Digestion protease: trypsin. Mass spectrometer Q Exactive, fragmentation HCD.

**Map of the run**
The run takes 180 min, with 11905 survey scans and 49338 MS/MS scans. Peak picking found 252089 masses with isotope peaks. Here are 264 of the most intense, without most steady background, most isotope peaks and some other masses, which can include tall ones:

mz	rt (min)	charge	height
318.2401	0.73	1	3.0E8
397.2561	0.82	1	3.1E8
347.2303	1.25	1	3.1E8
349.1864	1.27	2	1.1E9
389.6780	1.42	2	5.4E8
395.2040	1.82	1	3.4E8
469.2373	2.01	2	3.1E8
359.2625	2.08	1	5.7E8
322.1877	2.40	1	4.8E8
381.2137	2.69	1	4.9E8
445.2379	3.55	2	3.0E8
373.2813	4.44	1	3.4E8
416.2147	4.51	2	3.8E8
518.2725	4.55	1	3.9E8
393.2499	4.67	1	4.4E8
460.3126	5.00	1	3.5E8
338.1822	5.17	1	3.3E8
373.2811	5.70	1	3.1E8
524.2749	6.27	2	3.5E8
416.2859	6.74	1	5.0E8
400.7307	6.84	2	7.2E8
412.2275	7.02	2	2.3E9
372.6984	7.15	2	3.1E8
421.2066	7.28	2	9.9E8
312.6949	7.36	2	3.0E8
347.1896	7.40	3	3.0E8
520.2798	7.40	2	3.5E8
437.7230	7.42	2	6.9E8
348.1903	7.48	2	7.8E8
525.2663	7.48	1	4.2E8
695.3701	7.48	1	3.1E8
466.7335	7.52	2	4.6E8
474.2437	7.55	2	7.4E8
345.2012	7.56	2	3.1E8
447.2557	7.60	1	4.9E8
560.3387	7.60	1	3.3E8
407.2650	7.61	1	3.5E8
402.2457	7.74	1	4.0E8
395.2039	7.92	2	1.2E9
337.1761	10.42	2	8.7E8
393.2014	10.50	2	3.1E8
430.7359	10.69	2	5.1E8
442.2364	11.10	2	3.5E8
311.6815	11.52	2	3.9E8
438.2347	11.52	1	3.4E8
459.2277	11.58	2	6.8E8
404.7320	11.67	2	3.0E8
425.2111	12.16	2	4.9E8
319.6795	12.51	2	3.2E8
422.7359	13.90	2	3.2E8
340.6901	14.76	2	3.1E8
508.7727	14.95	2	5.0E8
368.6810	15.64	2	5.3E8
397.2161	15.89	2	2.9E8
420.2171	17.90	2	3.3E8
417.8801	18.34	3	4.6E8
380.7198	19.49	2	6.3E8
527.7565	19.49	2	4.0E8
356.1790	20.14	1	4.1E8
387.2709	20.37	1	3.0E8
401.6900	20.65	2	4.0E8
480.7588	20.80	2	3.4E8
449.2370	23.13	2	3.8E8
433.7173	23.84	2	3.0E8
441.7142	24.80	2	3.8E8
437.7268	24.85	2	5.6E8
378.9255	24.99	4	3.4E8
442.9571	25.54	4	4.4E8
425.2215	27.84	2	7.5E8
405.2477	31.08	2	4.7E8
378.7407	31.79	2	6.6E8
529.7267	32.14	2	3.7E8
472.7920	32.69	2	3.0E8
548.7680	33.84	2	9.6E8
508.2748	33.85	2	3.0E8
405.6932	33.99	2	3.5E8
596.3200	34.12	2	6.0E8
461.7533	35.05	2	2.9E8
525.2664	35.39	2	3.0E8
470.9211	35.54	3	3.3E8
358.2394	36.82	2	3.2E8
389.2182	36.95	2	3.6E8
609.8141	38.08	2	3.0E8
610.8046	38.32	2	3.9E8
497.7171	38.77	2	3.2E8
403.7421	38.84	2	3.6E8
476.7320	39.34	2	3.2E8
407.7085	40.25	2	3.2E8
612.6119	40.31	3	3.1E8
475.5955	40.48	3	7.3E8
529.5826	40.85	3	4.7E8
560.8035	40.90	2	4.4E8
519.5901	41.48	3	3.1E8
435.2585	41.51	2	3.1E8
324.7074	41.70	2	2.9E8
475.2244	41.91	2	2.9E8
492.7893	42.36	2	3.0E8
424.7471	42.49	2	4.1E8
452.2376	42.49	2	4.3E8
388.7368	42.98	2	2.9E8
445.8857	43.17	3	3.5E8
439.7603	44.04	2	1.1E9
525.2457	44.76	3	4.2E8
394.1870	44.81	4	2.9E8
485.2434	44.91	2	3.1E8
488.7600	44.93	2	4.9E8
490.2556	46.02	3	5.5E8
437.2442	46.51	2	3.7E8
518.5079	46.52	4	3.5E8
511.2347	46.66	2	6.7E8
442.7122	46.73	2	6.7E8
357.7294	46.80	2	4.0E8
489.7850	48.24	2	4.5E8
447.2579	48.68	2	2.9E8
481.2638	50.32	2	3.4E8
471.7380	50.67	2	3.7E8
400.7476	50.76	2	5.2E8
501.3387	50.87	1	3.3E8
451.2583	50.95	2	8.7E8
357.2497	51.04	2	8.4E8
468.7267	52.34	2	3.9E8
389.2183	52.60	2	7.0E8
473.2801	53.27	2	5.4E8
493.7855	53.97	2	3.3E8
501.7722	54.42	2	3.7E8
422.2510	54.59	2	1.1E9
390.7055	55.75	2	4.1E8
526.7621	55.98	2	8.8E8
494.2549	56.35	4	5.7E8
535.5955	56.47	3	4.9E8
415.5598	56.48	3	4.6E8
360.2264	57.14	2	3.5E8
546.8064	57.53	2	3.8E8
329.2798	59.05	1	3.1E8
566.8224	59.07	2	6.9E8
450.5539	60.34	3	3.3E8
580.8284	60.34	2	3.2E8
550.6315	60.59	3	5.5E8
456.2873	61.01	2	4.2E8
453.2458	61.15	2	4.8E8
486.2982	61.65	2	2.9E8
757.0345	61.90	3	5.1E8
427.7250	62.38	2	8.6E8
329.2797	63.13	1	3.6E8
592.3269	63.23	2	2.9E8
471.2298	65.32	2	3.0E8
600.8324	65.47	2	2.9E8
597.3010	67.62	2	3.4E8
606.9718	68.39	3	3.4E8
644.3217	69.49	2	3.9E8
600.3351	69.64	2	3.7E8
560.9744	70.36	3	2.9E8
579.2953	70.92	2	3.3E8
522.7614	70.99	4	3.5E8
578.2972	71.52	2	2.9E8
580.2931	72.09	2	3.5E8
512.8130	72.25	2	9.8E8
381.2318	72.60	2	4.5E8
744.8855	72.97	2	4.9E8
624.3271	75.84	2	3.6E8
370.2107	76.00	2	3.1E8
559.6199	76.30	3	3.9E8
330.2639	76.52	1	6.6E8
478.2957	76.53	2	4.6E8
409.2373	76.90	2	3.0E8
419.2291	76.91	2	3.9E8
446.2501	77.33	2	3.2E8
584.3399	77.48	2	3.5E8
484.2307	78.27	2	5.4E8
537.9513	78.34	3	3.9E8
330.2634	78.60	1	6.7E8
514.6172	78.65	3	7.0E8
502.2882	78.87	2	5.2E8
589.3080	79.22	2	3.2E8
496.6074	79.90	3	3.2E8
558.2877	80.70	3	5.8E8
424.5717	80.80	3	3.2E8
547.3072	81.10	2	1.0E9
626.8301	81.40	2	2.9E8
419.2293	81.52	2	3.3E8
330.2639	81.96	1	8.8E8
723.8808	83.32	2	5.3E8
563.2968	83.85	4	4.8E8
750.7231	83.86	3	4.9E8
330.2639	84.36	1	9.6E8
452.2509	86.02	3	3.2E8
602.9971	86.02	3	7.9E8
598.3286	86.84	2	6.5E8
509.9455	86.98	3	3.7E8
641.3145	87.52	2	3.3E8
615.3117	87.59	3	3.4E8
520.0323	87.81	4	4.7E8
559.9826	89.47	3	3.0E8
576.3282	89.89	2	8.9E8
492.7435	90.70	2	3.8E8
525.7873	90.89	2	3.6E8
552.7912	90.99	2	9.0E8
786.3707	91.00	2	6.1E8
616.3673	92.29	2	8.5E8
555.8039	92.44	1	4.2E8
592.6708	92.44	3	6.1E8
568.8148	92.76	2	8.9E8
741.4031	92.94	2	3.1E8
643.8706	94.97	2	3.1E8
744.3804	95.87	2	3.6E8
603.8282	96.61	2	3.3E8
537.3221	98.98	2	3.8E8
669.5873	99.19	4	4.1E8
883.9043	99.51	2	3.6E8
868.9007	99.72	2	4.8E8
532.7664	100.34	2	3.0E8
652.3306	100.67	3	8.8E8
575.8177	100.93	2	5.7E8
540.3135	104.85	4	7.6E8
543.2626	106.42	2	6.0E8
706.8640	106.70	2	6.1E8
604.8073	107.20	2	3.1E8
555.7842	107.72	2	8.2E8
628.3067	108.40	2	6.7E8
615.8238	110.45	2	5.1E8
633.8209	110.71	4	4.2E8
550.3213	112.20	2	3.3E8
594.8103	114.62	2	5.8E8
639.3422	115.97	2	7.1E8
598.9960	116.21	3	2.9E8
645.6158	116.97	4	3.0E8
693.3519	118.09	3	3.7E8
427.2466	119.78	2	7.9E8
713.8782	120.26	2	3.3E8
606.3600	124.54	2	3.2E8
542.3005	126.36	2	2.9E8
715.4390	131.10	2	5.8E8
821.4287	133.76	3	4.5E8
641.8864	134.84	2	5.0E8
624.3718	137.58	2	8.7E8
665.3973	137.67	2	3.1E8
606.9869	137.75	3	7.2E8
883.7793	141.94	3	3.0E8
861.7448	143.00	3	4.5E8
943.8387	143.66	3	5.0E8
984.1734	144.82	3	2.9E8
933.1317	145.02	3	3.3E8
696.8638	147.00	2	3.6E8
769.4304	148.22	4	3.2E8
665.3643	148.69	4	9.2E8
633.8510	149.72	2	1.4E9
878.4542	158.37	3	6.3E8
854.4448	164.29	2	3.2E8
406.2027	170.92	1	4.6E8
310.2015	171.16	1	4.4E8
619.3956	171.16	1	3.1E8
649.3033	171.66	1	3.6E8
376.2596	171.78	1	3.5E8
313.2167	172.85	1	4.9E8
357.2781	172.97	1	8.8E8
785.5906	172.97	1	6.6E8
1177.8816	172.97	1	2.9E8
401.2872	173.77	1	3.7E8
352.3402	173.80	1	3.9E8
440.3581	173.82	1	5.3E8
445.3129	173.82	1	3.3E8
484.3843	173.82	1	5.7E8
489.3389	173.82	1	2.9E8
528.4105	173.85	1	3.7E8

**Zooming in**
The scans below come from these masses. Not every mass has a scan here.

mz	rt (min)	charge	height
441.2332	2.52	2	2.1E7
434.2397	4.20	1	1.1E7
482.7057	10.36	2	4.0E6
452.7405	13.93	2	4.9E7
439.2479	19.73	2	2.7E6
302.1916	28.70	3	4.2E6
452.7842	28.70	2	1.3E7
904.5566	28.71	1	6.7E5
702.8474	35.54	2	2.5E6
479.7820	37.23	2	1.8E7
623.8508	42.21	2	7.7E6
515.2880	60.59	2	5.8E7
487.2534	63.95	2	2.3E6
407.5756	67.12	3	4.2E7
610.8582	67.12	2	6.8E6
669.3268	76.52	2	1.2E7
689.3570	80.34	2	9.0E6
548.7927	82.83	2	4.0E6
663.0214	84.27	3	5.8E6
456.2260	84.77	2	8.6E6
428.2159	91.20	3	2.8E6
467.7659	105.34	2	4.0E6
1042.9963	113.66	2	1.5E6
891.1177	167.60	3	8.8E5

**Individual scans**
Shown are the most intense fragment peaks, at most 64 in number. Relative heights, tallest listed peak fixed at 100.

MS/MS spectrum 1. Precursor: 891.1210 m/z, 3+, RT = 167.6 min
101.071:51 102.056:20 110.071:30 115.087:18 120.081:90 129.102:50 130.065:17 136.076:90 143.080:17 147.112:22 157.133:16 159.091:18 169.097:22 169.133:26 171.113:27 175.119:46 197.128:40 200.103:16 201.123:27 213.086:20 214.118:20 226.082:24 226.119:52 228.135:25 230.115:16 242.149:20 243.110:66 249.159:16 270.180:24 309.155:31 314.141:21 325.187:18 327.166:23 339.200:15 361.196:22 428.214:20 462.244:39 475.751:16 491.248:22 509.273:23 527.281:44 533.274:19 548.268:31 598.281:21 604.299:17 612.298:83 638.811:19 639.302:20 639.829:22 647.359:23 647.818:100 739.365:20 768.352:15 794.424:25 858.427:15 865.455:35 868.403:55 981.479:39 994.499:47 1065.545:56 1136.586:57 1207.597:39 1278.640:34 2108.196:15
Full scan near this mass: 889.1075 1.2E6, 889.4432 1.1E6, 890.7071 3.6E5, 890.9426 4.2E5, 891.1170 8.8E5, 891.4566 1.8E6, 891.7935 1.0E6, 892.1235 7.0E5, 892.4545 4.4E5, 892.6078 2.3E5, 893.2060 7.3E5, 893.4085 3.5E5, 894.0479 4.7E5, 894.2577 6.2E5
Peak labels: Imm-Q 101.071; Imm-E 102.056; Imm-F 120.081; Imm-W 159.091; a(2) 169.133; y(1) 175.119; b(2) 197.128; int. AAA 214.118; int. AVA 242.149; int. PQT-H2O 309.155; int. NQA 314.141; b(3) 325.187; int. PQT 327.166; y(2) 361.196; int. PQTT 428.214; y(3) 462.244; b(5)-H2O 509.273; b(5) 527.281; y(8)(2+) 533.274; y(11)(2+) 639.829; y(4) 647.359; b(7) 739.365; y(5) 794.424; y(6) 865.455; b(8) 868.403; b(9) 981.479; y(7) 994.499; y(8) 1065.545; y(9) 1136.586; y(11) 1278.640
Best candidate: VPQTTPDEINQAVAAAAEAFK[Carbamidomethyl]TWR
Match confidence: uncertain, 55%
Alternatives: PVQTTPDEINQAVAAAAEAFK[Carbamidomethyl]TWR - outside chance, 35%

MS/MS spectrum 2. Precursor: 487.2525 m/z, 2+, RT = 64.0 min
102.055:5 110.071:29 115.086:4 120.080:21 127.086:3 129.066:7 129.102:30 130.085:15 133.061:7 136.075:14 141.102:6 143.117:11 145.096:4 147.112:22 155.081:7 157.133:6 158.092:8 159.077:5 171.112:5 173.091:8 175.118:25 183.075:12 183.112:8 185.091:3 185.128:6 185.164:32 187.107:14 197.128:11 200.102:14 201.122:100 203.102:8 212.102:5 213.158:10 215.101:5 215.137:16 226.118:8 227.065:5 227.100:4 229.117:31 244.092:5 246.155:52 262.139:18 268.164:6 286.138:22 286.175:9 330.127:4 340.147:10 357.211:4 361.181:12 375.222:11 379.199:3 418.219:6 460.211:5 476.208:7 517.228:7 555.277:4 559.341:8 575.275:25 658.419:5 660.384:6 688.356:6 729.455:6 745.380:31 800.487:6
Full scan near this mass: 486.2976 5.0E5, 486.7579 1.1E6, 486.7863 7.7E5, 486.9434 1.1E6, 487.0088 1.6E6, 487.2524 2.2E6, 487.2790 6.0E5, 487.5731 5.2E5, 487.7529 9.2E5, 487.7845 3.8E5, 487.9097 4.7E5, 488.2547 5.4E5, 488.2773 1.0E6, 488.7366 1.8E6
Peak labels: y(1)-NH3 158.092; y(1) 175.118; a(2) 201.122; b(2) 229.117; y(2) 246.155; b(3) 286.138; int. VDD 330.127; y(3) 361.181; y(4) 476.208; y(5) 575.275; y(6) 688.356; y(7) 745.380
Best candidate: DLGLVDDAR
Match confidence: secure, 99%

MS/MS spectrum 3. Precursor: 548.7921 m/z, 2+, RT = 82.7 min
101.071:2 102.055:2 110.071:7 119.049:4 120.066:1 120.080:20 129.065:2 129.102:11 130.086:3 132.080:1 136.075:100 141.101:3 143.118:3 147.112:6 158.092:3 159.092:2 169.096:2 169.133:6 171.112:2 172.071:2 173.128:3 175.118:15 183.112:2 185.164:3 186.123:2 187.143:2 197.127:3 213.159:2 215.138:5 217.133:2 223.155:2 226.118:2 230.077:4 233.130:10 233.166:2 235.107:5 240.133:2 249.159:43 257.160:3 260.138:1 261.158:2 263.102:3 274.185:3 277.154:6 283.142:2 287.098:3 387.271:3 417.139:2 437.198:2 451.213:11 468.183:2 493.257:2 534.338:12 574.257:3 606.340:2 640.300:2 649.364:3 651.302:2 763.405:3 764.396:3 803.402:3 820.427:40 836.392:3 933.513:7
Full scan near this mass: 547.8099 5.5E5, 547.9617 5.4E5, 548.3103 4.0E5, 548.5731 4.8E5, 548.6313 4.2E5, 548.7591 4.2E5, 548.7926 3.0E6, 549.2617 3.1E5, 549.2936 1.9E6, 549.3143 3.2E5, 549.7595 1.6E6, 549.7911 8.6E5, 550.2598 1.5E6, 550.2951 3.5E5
Peak labels: Imm-F 120.080; Imm-Y 136.075; int. LG-CO 143.118; y(1)-NH3 158.092; int. LG 171.112; int. GN 172.071; y(1) 175.118; int. IV-CO 185.164; int. IV 213.159; int. ND 230.077; int. FI-CO 233.166; int. DF-CO 235.107; a(2) 249.159; y(2)-NH3 257.160; int. FI 261.158; int. DF 263.102; y(2) 274.185; b(2) 277.154; int. GND 287.098; y(3) 387.271; y(4) 534.338; y(5) 649.364; y(6) 763.405; y(7)-NH3 803.402; y(7) 820.427; y(8) 933.513
Best candidate: YLGNDFIVR
Match confidence: secure, 99%

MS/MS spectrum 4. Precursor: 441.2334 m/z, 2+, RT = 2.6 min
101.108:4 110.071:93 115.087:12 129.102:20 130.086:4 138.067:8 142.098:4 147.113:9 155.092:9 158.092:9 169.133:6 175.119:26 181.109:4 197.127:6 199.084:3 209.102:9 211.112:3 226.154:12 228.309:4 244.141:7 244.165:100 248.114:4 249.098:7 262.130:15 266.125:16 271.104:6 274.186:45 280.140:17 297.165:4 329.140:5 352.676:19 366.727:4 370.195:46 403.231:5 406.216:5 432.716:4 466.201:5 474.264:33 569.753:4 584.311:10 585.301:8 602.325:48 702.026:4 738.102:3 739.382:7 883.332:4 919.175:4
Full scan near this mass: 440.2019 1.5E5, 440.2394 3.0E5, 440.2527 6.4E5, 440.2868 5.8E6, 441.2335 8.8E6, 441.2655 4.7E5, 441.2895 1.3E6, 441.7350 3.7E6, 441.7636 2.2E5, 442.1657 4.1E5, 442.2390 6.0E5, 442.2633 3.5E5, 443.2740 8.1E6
Peak labels: nothing assigned
Best candidate: no confident match

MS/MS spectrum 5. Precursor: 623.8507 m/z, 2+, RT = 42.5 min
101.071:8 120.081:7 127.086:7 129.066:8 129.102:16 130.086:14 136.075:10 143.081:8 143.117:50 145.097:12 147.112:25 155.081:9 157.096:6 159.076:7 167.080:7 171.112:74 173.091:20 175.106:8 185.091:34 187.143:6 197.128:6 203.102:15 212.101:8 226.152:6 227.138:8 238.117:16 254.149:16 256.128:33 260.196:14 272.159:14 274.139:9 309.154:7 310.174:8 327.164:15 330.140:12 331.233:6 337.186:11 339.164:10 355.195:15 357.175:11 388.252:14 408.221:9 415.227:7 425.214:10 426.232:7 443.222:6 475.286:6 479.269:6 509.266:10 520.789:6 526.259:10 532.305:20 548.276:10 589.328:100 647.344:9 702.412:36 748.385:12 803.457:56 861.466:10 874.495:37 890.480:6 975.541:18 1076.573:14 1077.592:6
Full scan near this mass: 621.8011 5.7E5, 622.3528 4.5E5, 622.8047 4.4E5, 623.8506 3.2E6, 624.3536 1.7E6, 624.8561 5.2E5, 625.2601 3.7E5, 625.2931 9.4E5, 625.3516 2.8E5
Peak labels: int. GA-CO 101.071; int. GA 129.066; y(1)-H2O 129.102; y(1)-NH3 130.086; a(2) 143.117; int. AT-CO 145.097; y(1) 147.112; int. AT-H2O 155.081; b(2) 171.112; int. AT 173.091; int. TT-CO 175.106; int. TT-H2O 185.091; int. TT 203.102; b(3)-H2O 254.149; int. ATT-H2O 256.128; y(2) 260.196; b(3) 272.159; int. ATT 274.139; y(3) 331.233; b(4)-H2O 355.195; y(4) 388.252; b(5)-H2O 426.232; y(5) 475.286; y(11)-H2O(2+) 479.269; y(6) 532.305; y(7) 589.328; y(8) 702.412; y(9) 803.457; y(10) 874.495; y(11) 975.541
Best candidate: VATTATIGGSGALK
Match confidence: secure, 99%

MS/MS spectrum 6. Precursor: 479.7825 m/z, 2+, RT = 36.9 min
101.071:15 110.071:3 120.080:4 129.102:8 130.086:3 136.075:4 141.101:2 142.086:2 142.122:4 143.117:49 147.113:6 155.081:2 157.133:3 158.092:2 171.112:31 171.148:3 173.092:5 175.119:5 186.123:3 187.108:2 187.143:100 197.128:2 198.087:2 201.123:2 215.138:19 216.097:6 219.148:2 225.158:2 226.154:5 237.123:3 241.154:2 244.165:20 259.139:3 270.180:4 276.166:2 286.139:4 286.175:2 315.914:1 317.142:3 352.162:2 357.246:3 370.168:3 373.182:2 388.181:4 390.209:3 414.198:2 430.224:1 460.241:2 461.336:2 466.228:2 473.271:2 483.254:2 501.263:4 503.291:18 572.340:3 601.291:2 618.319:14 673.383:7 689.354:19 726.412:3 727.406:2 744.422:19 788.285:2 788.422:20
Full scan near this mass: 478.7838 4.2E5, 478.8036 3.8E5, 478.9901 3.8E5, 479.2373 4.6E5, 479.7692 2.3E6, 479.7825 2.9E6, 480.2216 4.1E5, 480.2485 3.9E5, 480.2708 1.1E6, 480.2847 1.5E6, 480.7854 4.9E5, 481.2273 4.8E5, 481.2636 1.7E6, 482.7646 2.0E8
Peak labels: Imm-Q 101.071; y(1)-H2O 129.102; y(1)-NH3 130.086; y(1) 147.113; a(2) 187.143; b(2)-H2O 197.128; b(2) 215.138; y(2)-H2O 226.154; y(2) 244.165; b(3) 286.175; int. TSQ 317.142; y(3) 357.246; int. ATSQ 388.181; y(5) 572.340; y(6) 673.383; y(7)-H2O 726.412; y(7)-NH3 727.406; y(7) 744.422
Best candidate: TLATSQLPK
Match confidence: secure, 99%

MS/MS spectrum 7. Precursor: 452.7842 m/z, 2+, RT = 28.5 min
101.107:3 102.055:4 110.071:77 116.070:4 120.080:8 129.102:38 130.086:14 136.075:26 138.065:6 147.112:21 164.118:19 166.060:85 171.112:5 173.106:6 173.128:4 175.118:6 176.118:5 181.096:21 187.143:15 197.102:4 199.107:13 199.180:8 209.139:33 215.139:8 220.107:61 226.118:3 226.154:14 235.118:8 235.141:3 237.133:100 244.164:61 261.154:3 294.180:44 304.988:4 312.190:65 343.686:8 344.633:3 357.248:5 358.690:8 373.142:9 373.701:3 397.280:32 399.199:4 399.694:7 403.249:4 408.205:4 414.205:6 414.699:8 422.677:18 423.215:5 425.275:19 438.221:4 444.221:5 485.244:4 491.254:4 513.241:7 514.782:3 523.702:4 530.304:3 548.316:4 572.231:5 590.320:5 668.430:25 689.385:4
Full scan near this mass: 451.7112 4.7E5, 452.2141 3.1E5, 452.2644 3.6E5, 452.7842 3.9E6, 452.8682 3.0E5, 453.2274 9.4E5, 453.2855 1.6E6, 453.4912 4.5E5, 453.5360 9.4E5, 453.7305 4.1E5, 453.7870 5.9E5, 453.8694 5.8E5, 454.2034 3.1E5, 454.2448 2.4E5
Peak labels: Imm-K 101.107; Imm-H 110.071; y(1)-H2O 129.102; y(1)-NH3 130.086; y(1) 147.112; a(2) 209.139; y(2)-H2O 226.154; b(2) 237.133; y(2) 244.164; int. PTL-H2O 294.180; int. PTL 312.190; y(3) 357.248; y(7)(2+) 403.249; int. PTLI 425.275; b(5)-H2O 530.304; b(5) 548.316; y(6) 668.430
Best candidate: VHPTLIPK
Match confidence: secure, 98%

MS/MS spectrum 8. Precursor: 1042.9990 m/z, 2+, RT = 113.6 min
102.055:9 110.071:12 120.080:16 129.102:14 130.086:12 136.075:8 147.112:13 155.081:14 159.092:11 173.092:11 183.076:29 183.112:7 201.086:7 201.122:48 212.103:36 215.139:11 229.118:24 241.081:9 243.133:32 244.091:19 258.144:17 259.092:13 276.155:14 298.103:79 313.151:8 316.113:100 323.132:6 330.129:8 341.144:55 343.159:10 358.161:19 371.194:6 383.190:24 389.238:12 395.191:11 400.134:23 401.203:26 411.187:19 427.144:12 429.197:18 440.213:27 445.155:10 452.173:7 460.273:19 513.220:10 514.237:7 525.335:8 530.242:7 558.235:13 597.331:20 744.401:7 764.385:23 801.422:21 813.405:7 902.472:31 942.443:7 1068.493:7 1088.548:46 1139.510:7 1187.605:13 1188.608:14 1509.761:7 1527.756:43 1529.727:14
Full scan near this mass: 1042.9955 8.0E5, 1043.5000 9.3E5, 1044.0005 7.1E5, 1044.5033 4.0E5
Peak labels: a(1) 102.055; Imm-H 110.071; Imm-F 120.080; y(1)-H2O 129.102; y(1)-NH3 130.086; y(1) 147.112; Imm-W 159.092; a(2) 173.092; b(2)-H2O 183.076; b(2) 201.086; int. DL-CO 201.122; int. PN 212.103; int. LE-CO 215.139; int. DL 229.118; int. LE 243.133; int. NE 244.091; y(2)-H2O 258.144; y(2) 276.155; b(3)-H2O 298.103; b(3) 316.113; int. EPN-H2O 323.132; int. EPN 341.144; int. NEV 343.159; int. DLE 358.161; y(3) 389.238; a(4) 401.203; b(4)-H2O 411.187; b(4) 429.197; int. PNEV 440.213; y(4) 460.273; a(5) 530.242; b(5) 558.235; y(5) 597.331; y(6) 744.401; y(13)(2+) 764.385; y(7) 801.422; y(8) 902.472; y(9) 1088.548; y(10) 1187.605; y(10) 13C 1188.608; y(13) 1527.756
Best candidate: EADLEPNEVWTGFHAIEK
Match confidence: secure, 99%

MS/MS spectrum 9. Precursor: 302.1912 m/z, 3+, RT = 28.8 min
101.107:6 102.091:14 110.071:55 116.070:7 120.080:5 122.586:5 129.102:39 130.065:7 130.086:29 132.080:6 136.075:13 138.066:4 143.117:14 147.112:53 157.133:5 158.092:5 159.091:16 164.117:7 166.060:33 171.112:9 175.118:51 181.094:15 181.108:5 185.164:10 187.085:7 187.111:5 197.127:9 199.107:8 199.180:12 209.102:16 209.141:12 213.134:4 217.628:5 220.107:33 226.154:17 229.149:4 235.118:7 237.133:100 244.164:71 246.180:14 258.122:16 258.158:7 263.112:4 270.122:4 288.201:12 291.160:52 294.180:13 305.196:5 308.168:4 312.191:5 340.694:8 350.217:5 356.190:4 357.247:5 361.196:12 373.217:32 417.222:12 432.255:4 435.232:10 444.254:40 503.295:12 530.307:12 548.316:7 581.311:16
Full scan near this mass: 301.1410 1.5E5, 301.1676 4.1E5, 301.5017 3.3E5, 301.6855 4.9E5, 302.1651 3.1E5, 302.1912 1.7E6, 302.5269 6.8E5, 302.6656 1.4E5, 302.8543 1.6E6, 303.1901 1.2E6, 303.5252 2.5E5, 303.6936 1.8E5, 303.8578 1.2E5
The same neutral mass as scan 7, at another charge and at about the same time. The peaks in common include that scan's b(2), b(5), y(1), y(2) and y(3).
Peak labels: Imm-K 101.107; Imm-H 110.071; y(2)(2+) 122.586; y(1)-H2O 129.102; y(1)-NH3 130.086; y(1) 147.112; a(2) 209.141; y(2)-H2O 226.154; b(2) 237.133; y(2) 244.164; int. PTL-H2O 294.180; int. PTL 312.191; y(3) 357.247; b(4)-H2O 417.222; b(4) 435.232; b(5)-H2O 530.307; b(5) 548.316
Best candidate: VHPTLIPK
Match confidence: secure, 98%

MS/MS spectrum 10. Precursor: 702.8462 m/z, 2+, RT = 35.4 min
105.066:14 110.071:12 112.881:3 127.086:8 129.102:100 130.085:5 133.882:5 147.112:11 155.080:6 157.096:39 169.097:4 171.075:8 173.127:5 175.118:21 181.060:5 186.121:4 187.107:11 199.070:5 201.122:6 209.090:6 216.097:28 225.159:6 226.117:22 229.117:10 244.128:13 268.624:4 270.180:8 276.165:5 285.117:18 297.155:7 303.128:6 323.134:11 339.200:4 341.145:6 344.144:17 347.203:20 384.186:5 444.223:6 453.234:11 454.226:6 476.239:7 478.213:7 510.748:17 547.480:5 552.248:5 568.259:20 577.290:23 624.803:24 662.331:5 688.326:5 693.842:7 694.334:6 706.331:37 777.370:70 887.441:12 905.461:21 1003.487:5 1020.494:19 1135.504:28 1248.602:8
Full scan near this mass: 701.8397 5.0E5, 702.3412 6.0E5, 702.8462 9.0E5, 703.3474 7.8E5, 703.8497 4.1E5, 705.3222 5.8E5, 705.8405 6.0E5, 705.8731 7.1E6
Peak labels: a(2) 129.102; b(2) 157.096; y(1) 175.118; int. LD-CO 201.122; int. LD 229.117; int. DK 244.128; b(3) 270.180; y(2) 276.165; int. LDD 344.144; y(3) 347.203; y(8)-H2O(2+) 444.223; y(8)(2+) 453.234; y(4) 476.239; y(9)(2+) 510.748; y(10)(2+) 568.259; y(5) 577.290; y(11)(2+) 624.803; y(6)-H2O 688.326; p-H2O(2+) 693.842; p-NH3(2+) 694.334; y(6) 706.331; y(7) 777.370; y(8)-H2O 887.441; y(8) 905.461; y(9) 1020.494; y(10) 1135.504; y(11) 1248.602
Best candidate: GVLDDKAETEATR
Match confidence: secure, 99%

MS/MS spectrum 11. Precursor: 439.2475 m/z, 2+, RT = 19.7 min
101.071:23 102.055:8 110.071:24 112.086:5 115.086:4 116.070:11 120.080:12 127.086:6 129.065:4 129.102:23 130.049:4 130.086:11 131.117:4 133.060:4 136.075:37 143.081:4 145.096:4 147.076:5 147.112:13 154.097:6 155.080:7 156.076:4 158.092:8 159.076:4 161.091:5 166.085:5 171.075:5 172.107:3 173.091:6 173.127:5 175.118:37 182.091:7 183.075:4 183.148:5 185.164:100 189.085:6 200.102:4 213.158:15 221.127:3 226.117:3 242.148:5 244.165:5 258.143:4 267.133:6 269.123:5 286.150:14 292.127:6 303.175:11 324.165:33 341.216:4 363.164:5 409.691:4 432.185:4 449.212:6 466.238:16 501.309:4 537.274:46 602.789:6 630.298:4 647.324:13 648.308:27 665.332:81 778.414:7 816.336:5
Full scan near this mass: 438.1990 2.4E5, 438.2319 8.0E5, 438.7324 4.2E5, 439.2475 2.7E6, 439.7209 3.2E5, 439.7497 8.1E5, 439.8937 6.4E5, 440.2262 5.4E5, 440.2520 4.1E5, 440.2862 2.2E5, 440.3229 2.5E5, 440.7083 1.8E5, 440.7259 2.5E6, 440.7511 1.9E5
Peak labels: Imm-Q 101.071; Imm-R-NH3 112.086; Imm-Y 136.075; y(1)-NH3 158.092; int. QA-CO 172.107; y(1) 175.118; a(2) 185.164; int. QA 200.102; b(2) 213.158; int. IQ 242.148; y(2)-NH3 286.150; int. YQ 292.127; y(2) 303.175; b(3) 341.216; int. QAY 363.164; y(3)-NH3 449.212; y(3) 466.238; y(4) 537.274; y(5)-NH3 648.308; y(5) 665.332; y(6) 778.414
Best candidate: VIQAYQR
Match confidence: secure, 99%

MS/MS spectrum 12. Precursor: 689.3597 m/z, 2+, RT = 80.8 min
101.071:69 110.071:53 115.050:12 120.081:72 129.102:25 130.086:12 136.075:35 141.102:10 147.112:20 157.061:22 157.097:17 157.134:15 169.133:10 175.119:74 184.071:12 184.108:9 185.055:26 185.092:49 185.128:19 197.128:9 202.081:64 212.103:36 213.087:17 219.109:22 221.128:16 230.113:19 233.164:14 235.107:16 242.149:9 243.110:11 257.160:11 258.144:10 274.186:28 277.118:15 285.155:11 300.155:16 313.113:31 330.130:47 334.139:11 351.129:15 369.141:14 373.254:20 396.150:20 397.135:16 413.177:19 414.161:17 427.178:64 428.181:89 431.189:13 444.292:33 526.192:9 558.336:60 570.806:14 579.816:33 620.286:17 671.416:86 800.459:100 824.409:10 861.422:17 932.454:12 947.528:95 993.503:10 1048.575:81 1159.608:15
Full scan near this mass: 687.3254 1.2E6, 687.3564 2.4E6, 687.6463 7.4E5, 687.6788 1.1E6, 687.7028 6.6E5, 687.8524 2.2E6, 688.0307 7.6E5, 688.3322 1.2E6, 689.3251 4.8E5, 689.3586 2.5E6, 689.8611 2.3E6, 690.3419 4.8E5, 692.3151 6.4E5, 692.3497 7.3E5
Peak labels: Imm-Q 101.071; Imm-F 120.081; y(1) 175.119; b(2)-H2O 184.071; b(2)-NH3 185.055; b(2) 202.081; int. QT-H2O 212.103; int. QT 230.113; int. NQ 243.110; y(2)-NH3 257.160; y(2) 274.186; int. FE 277.118; int. NAV 285.155; b(3)-NH3 313.113; y(3) 373.254; b(4)-H2O 413.177; b(4)-NH3 414.161; b(4) 431.189; y(4) 444.292; y(5) 558.336; y(10)-H2O(2+) 579.816; y(6) 671.416; y(7) 800.459; y(8) 947.528; y(9) 1048.575; y(10)-NH3 1159.608
Best candidate: SNQTFELNAVVR
Match confidence: secure, 99%

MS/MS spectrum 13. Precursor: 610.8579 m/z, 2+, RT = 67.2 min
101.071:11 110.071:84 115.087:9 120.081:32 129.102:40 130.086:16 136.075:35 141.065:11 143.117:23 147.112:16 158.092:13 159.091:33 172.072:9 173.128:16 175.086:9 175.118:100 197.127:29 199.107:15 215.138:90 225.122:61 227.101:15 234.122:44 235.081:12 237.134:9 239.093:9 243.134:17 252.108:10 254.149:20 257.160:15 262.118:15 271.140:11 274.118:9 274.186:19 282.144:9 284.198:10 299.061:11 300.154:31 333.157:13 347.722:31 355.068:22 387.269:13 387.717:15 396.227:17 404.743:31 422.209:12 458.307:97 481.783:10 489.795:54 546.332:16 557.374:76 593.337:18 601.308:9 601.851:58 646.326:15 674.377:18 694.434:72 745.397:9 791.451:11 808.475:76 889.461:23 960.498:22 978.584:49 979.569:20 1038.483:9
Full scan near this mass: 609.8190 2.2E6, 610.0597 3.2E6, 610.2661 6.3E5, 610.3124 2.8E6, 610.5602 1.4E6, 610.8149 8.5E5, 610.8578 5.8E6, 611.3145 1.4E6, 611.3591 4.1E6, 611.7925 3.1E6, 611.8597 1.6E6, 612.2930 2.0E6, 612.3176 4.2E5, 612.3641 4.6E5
Peak labels: Imm-H 110.071; y(1)-NH3 158.092; y(1) 175.118; a(2) 215.138; b(2)-H2O 225.122; int. HV 237.134; b(2) 243.134; int. NH 252.108; y(2)-NH3 257.160; y(2) 274.186; b(3)-H2O 282.144; int. LGL 284.198; b(3) 300.154; y(6)(2+) 347.722; y(3) 387.269; y(7)-NH3(2+) 396.227; y(7)(2+) 404.743; y(4) 458.307; y(9)(2+) 489.795; y(10)(2+) 546.332; y(5) 557.374; p-H2O(2+) 601.851; b(6)-H2O 646.326; y(6) 694.434; b(7)-H2O 745.397; y(7)-NH3 791.451; y(7) 808.475; y(9) 978.584
Best candidate: ELGLNHVAIVR
Match confidence: secure, 99%

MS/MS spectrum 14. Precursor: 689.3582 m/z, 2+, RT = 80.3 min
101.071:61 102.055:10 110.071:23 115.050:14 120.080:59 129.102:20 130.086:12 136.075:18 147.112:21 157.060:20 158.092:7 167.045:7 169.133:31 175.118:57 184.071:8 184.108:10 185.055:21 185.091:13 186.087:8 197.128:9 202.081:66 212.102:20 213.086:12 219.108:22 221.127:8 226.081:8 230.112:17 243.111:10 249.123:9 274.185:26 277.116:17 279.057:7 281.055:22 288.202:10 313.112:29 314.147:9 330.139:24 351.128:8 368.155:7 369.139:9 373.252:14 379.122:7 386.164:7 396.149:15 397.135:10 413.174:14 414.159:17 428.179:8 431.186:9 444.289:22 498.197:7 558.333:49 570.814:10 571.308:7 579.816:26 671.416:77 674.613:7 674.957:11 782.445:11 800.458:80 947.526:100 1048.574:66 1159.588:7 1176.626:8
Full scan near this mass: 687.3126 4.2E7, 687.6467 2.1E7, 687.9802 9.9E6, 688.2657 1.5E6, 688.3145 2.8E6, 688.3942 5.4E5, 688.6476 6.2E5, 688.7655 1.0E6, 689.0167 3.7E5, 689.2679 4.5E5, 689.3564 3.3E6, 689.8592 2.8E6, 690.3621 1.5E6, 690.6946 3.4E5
Same precursor as scan 12. The peaks in common include scan 12's y(2), y(3), y(4), y(5), y(6), y(7), y(8) and y(9).
Peak labels: Imm-Q 101.071; Imm-E 102.055; Imm-F 120.080; y(1)-NH3 158.092; y(1) 175.118; b(2)-H2O 184.071; b(2)-NH3 185.055; int. NA 186.087; b(2) 202.081; int. QT-H2O 212.102; int. TF-CO 221.127; int. QT 230.112; int. TF 249.123; y(2) 274.185; int. FE 277.116; b(3)-NH3 313.112; b(3) 330.139; y(3) 373.252; b(4)-H2O 413.174; b(4)-NH3 414.159; b(4) 431.186; y(4) 444.289; y(5) 558.333; y(10)-H2O(2+) 579.816; y(6) 671.416; y(7)-H2O 782.445; y(7) 800.458; y(8) 947.526; y(9) 1048.574; y(10) 1176.626
Best candidate: SNQTFELNAVVR
Match confidence: secure, 99%

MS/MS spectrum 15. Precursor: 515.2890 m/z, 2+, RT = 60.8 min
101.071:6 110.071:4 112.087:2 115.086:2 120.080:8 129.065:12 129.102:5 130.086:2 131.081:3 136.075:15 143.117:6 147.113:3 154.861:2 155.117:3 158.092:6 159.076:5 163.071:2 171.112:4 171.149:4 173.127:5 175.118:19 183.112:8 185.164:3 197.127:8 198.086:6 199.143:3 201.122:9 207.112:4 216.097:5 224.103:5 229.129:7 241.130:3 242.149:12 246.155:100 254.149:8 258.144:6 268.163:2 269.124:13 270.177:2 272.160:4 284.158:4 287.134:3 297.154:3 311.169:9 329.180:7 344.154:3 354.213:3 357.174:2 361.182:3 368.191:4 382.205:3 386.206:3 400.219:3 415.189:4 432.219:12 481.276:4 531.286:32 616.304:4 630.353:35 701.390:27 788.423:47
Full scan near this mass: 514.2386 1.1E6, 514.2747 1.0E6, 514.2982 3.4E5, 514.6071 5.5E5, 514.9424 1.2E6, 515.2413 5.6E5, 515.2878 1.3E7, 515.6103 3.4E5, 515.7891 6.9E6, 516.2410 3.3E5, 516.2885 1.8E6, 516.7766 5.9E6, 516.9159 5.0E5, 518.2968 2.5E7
Peak labels: a(2) 101.071; Imm-R-NH3 112.087; b(2) 129.065; int. SA-CO 131.081; int. AV-CO 143.117; y(1)-NH3 158.092; int. SA 159.076; int. AV 171.112; int. VV-CO 171.149; int. LS-CO 173.127; y(1) 175.118; int. LS-H2O 183.112; int. VV 199.143; int. LS 201.122; y(2)-NH3 229.129; b(3) 242.149; y(2) 246.155; int. ALS-H2O 254.149; int. SAV 258.144; int. ALS 272.160; b(4)-H2O 311.169; b(4) 329.180; y(3)-NH3 344.154; int. VADA 357.174; y(3) 361.182; b(5)-H2O 382.205; y(8)-NH3(2+) 386.206; b(5) 400.219; y(4)-NH3 415.189; y(4) 432.219; b(6)-H2O 481.276; y(5) 531.286; y(6) 630.353; y(7) 701.390; y(8) 788.423
Best candidate: GALSAVVADAR
Match confidence: secure, 99%

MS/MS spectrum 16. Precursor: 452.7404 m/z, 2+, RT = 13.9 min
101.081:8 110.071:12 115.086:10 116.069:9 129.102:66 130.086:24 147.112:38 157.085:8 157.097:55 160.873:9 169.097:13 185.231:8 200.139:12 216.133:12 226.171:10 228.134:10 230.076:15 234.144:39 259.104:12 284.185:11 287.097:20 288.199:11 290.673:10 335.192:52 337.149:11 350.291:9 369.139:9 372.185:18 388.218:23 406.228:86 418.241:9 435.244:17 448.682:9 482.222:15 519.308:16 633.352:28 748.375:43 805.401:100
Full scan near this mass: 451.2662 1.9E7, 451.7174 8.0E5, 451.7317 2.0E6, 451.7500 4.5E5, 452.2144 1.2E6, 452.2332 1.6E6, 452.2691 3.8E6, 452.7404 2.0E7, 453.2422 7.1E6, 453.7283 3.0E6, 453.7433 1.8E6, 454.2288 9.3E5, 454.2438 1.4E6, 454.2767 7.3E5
Peak labels: a(2) 129.102; y(1)-NH3 130.086; y(1) 147.112; b(2) 157.097; int. NI-CO 200.139; y(2)-H2O 216.133; int. NI 228.134; int. DN 230.076; y(2) 234.144; int. GDN 287.097; y(3) 335.192; b(4)-NH3 369.139; y(4)-H2O 388.218; y(4) 406.228; b(5)-NH3 482.222; y(5) 519.308; y(6) 633.352; y(7) 748.375; y(8) 805.401
Best candidate: VGDNIATSK
Match confidence: secure, 99%

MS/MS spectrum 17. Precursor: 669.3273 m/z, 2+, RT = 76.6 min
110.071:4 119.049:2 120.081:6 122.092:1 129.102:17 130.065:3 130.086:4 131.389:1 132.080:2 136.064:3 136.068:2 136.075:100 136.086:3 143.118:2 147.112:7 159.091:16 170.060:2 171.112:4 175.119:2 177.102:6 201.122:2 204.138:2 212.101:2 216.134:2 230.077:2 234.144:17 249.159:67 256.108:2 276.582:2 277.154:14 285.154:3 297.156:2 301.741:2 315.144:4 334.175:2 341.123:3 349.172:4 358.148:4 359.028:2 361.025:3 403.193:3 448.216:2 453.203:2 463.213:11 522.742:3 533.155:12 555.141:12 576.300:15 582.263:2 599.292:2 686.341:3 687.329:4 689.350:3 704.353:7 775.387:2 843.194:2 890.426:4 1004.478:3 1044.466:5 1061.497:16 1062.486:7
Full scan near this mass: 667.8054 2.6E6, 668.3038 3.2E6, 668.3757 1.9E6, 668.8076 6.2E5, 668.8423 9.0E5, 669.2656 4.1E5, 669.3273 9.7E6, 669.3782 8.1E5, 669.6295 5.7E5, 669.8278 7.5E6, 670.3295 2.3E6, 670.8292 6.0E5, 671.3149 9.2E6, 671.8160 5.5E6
Peak labels: y(1)-H2O 129.102; y(1)-NH3 130.086; Imm-Y 136.075; int. LG-CO 143.118; y(1) 147.112; Imm-W 159.091; int. LG 171.112; y(2)-H2O 216.134; int. ND 230.077; y(2) 234.144; a(2) 249.159; b(2) 277.154; int. LGN 285.154; int. WQ 315.144; b(3) 334.175; y(3) 349.172; int. GNW 358.148; b(4) 448.216; y(4) 463.213; y(9)-NH3(2+) 522.742; y(5) 576.300; y(6)-H2O 686.341; y(6)-NH3 687.329; y(6) 704.353; y(7) 890.426; y(8) 1004.478; y(9)-NH3 1044.466; y(9) 1061.497
Best candidate: YLGNWQLNDSK
Match confidence: secure, 99%

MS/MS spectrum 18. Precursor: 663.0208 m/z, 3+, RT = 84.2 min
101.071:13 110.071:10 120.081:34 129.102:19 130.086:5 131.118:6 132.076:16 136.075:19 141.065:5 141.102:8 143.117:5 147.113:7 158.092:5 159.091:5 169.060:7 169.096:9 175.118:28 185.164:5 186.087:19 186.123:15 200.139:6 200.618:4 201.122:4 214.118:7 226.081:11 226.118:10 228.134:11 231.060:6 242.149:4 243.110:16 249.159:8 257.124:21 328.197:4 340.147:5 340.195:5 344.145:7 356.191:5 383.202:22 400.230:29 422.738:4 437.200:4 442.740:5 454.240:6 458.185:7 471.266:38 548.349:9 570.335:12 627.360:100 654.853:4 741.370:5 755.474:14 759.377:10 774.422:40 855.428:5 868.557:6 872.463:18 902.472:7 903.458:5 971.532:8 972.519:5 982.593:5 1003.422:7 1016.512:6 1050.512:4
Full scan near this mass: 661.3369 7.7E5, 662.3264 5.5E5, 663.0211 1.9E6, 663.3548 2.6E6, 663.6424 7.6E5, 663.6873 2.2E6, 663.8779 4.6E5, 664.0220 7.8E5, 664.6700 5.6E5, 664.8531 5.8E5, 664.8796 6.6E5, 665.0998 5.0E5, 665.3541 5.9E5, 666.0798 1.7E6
Peak labels: Imm-Q 101.071; Imm-F 120.081; int. AP-CO 141.102; a(2) 158.092; b(2)-NH3 169.060; int. AP 169.096; y(1) 175.118; b(2) 186.087; int. VN-CO 186.123; y(3)(2+) 200.618; int. VN 214.118; int. PQ 226.118; int. GVA 228.134; int. NQ 243.110; b(3) 257.124; a(4) 328.197; b(4) 356.191; y(3)-NH3 383.202; y(3) 400.230; y(4)-NH3 454.240; y(4) 471.266; y(5) 570.335; y(6) 627.360; b(7)-H2O 741.370; b(7) 759.377; y(7) 774.422; b(8)-NH3 855.428; b(8) 872.463; y(8) 902.472; b(9) 971.532
Best candidate: ANAVK[Carbamidomethyl]SMLVNQFGVAPQR
Match confidence: favoured, 65%
Alternatives: ANAVKSM[Carbamidomethyl]LVNQFGVAPQR - outside chance, 5%; another sequence or form - outside chance, 30%

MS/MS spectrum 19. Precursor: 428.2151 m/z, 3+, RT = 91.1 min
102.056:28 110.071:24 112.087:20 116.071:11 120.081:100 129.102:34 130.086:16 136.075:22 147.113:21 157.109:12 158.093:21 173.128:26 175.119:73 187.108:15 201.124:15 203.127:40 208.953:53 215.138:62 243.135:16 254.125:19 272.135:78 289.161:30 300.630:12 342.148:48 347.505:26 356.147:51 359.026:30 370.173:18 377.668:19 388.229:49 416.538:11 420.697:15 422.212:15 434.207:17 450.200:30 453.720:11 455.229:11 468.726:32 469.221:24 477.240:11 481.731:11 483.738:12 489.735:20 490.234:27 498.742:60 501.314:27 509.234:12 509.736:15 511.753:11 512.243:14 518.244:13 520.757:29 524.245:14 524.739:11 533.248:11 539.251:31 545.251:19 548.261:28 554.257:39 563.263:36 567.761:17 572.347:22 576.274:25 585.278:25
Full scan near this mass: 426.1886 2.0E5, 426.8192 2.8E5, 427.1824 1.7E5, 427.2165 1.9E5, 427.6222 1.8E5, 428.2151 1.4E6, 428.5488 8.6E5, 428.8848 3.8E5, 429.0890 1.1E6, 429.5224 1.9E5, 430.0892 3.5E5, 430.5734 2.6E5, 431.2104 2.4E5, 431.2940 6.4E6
Peak labels: Imm-E 102.056; Imm-F 120.081; y(1)-H2O 129.102; y(1)-NH3 130.086; y(1) 147.113; y(2)-NH3 201.124; a(2) 215.138; b(2) 243.135; y(9)(3+) 347.505; p-H2O(3+) 422.212; int. FQSS 450.200; y(9)-H2O(2+) 511.753; y(9)-NH3(2+) 512.243; y(9)(2+) 520.757; y(10)-H2O(2+) 576.274; y(10)(2+) 585.278
Best candidate: LEMFQSSLEAK
Match confidence: outside chance, 30%
Alternatives: another sequence or form - favoured, 70%

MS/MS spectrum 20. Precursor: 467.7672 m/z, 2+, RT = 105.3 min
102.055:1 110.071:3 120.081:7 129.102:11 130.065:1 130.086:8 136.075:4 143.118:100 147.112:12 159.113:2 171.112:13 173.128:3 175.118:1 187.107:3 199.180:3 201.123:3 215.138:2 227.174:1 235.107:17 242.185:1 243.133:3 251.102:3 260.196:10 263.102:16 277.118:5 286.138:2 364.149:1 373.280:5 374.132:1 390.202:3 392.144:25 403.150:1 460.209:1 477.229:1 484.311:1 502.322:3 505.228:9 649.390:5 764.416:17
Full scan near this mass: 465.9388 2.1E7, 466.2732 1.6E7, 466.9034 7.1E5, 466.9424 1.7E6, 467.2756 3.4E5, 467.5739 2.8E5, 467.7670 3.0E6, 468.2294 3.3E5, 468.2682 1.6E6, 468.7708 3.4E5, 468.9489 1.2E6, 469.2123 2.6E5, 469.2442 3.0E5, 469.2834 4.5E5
Peak labels: Imm-E 102.055; Imm-F 120.081; y(1)-H2O 129.102; y(1)-NH3 130.086; a(2) 143.118; y(1) 147.112; b(2) 171.112; int. LL-CO 199.180; int. EL-CO 215.138; int. LL 227.174; int. DF-CO 235.107; y(2)-H2O 242.185; int. EL 243.133; y(2) 260.196; int. DF 263.102; int. FE 277.118; b(3) 286.138; y(3) 373.280; int. DFE-H2O 374.132; int. FEL 390.202; int. DFE 392.144; y(4)-H2O 484.311; y(4) 502.322; int. IDFE 505.228; y(5) 649.390; y(6) 764.416
Best candidate: GIDFELLK
Match confidence: probable, 95%

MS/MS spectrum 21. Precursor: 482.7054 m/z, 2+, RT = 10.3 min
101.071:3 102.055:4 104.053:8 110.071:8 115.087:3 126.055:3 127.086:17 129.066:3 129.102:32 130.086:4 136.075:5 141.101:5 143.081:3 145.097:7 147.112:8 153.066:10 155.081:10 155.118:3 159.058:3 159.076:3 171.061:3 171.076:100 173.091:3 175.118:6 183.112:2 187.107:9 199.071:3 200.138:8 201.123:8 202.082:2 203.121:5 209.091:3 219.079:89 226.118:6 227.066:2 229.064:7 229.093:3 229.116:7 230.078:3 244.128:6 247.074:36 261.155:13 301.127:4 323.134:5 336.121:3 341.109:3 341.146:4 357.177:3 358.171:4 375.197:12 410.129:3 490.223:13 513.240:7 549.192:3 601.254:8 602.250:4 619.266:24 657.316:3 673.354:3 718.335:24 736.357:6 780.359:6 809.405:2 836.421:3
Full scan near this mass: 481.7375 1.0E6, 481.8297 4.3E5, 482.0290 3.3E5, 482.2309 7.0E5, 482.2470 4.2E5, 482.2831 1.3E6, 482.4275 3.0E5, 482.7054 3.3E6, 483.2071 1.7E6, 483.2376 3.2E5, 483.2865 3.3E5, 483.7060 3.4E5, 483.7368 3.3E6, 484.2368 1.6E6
Peak labels: nothing assigned
Best candidate: no peptide assigned

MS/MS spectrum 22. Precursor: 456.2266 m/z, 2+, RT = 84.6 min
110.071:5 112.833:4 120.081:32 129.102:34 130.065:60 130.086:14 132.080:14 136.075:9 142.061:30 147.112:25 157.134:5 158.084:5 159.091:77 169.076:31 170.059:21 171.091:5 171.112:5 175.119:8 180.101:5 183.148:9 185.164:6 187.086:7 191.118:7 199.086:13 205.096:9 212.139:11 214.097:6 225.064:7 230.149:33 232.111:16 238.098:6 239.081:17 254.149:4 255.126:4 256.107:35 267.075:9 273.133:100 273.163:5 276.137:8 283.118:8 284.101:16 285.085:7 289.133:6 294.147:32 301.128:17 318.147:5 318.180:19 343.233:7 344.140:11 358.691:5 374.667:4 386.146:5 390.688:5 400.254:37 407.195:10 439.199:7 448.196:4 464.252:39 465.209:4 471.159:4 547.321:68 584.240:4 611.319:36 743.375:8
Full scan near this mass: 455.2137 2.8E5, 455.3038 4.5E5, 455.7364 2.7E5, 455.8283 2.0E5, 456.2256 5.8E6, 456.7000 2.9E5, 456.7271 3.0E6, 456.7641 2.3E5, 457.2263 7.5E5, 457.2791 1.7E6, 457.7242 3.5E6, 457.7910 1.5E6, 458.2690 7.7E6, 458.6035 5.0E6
Peak labels: Imm-F 120.081; y(1)-H2O 129.102; y(1)-NH3 130.086; y(1) 147.112; Imm-W 159.091; y(2)-CH4SO 230.149; a(2) 273.133; y(2)-H2O 276.137; b(2)-H2O 283.118; b(2)-NH3 284.101; y(2) 294.147; b(2) 301.128; int. GLM[Oxidation] 318.147; int. FGL 318.180; y(3)-CH4SO 343.233; y(6)-NH3(2+) 390.688; y(4)-CH4SO 400.254; b(3) 448.196; y(4) 464.252; y(5)-CH4SO 547.321; y(5) 611.319
Best candidate: NWFGLM[Oxidation]K
Match confidence: uncertain, 55%
Alternatives: another sequence or form - uncertain, 45%

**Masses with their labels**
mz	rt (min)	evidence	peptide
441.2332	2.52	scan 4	not assigned
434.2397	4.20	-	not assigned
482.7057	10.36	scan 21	not assigned
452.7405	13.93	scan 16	VGDNIATSK
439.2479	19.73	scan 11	VIQAYQR
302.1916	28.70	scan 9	VHPTLIPK
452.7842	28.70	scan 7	VHPTLIPK
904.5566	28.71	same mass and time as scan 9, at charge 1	VHPTLIPK
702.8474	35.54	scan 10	GVLDDKAETEATR
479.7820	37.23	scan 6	TLATSQLPK
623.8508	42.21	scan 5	VATTATIGGSGALK
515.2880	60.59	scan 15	GALSAVVADAR
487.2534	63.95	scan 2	DLGLVDDAR
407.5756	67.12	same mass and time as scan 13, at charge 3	ELGLNHVAIVR
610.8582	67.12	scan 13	ELGLNHVAIVR
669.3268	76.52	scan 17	YLGNWQLNDSK
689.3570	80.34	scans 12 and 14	SNQTFELNAVVR
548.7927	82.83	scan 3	YLGNDFIVR
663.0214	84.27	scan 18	ANAVK[Carbamidomethyl]SMLVNQFGVAPQR (uncertain)
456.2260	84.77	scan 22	NWFGLM[Oxidation]K (uncertain)
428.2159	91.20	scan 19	LEMFQSSLEAK (only a guess)
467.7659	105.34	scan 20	GIDFELLK
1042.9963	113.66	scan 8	EADLEPNEVWTGFHAIEK
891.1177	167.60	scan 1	VPQTTPDEINQAVAAAAEAFK[Carbamidomethyl]TWR (uncertain)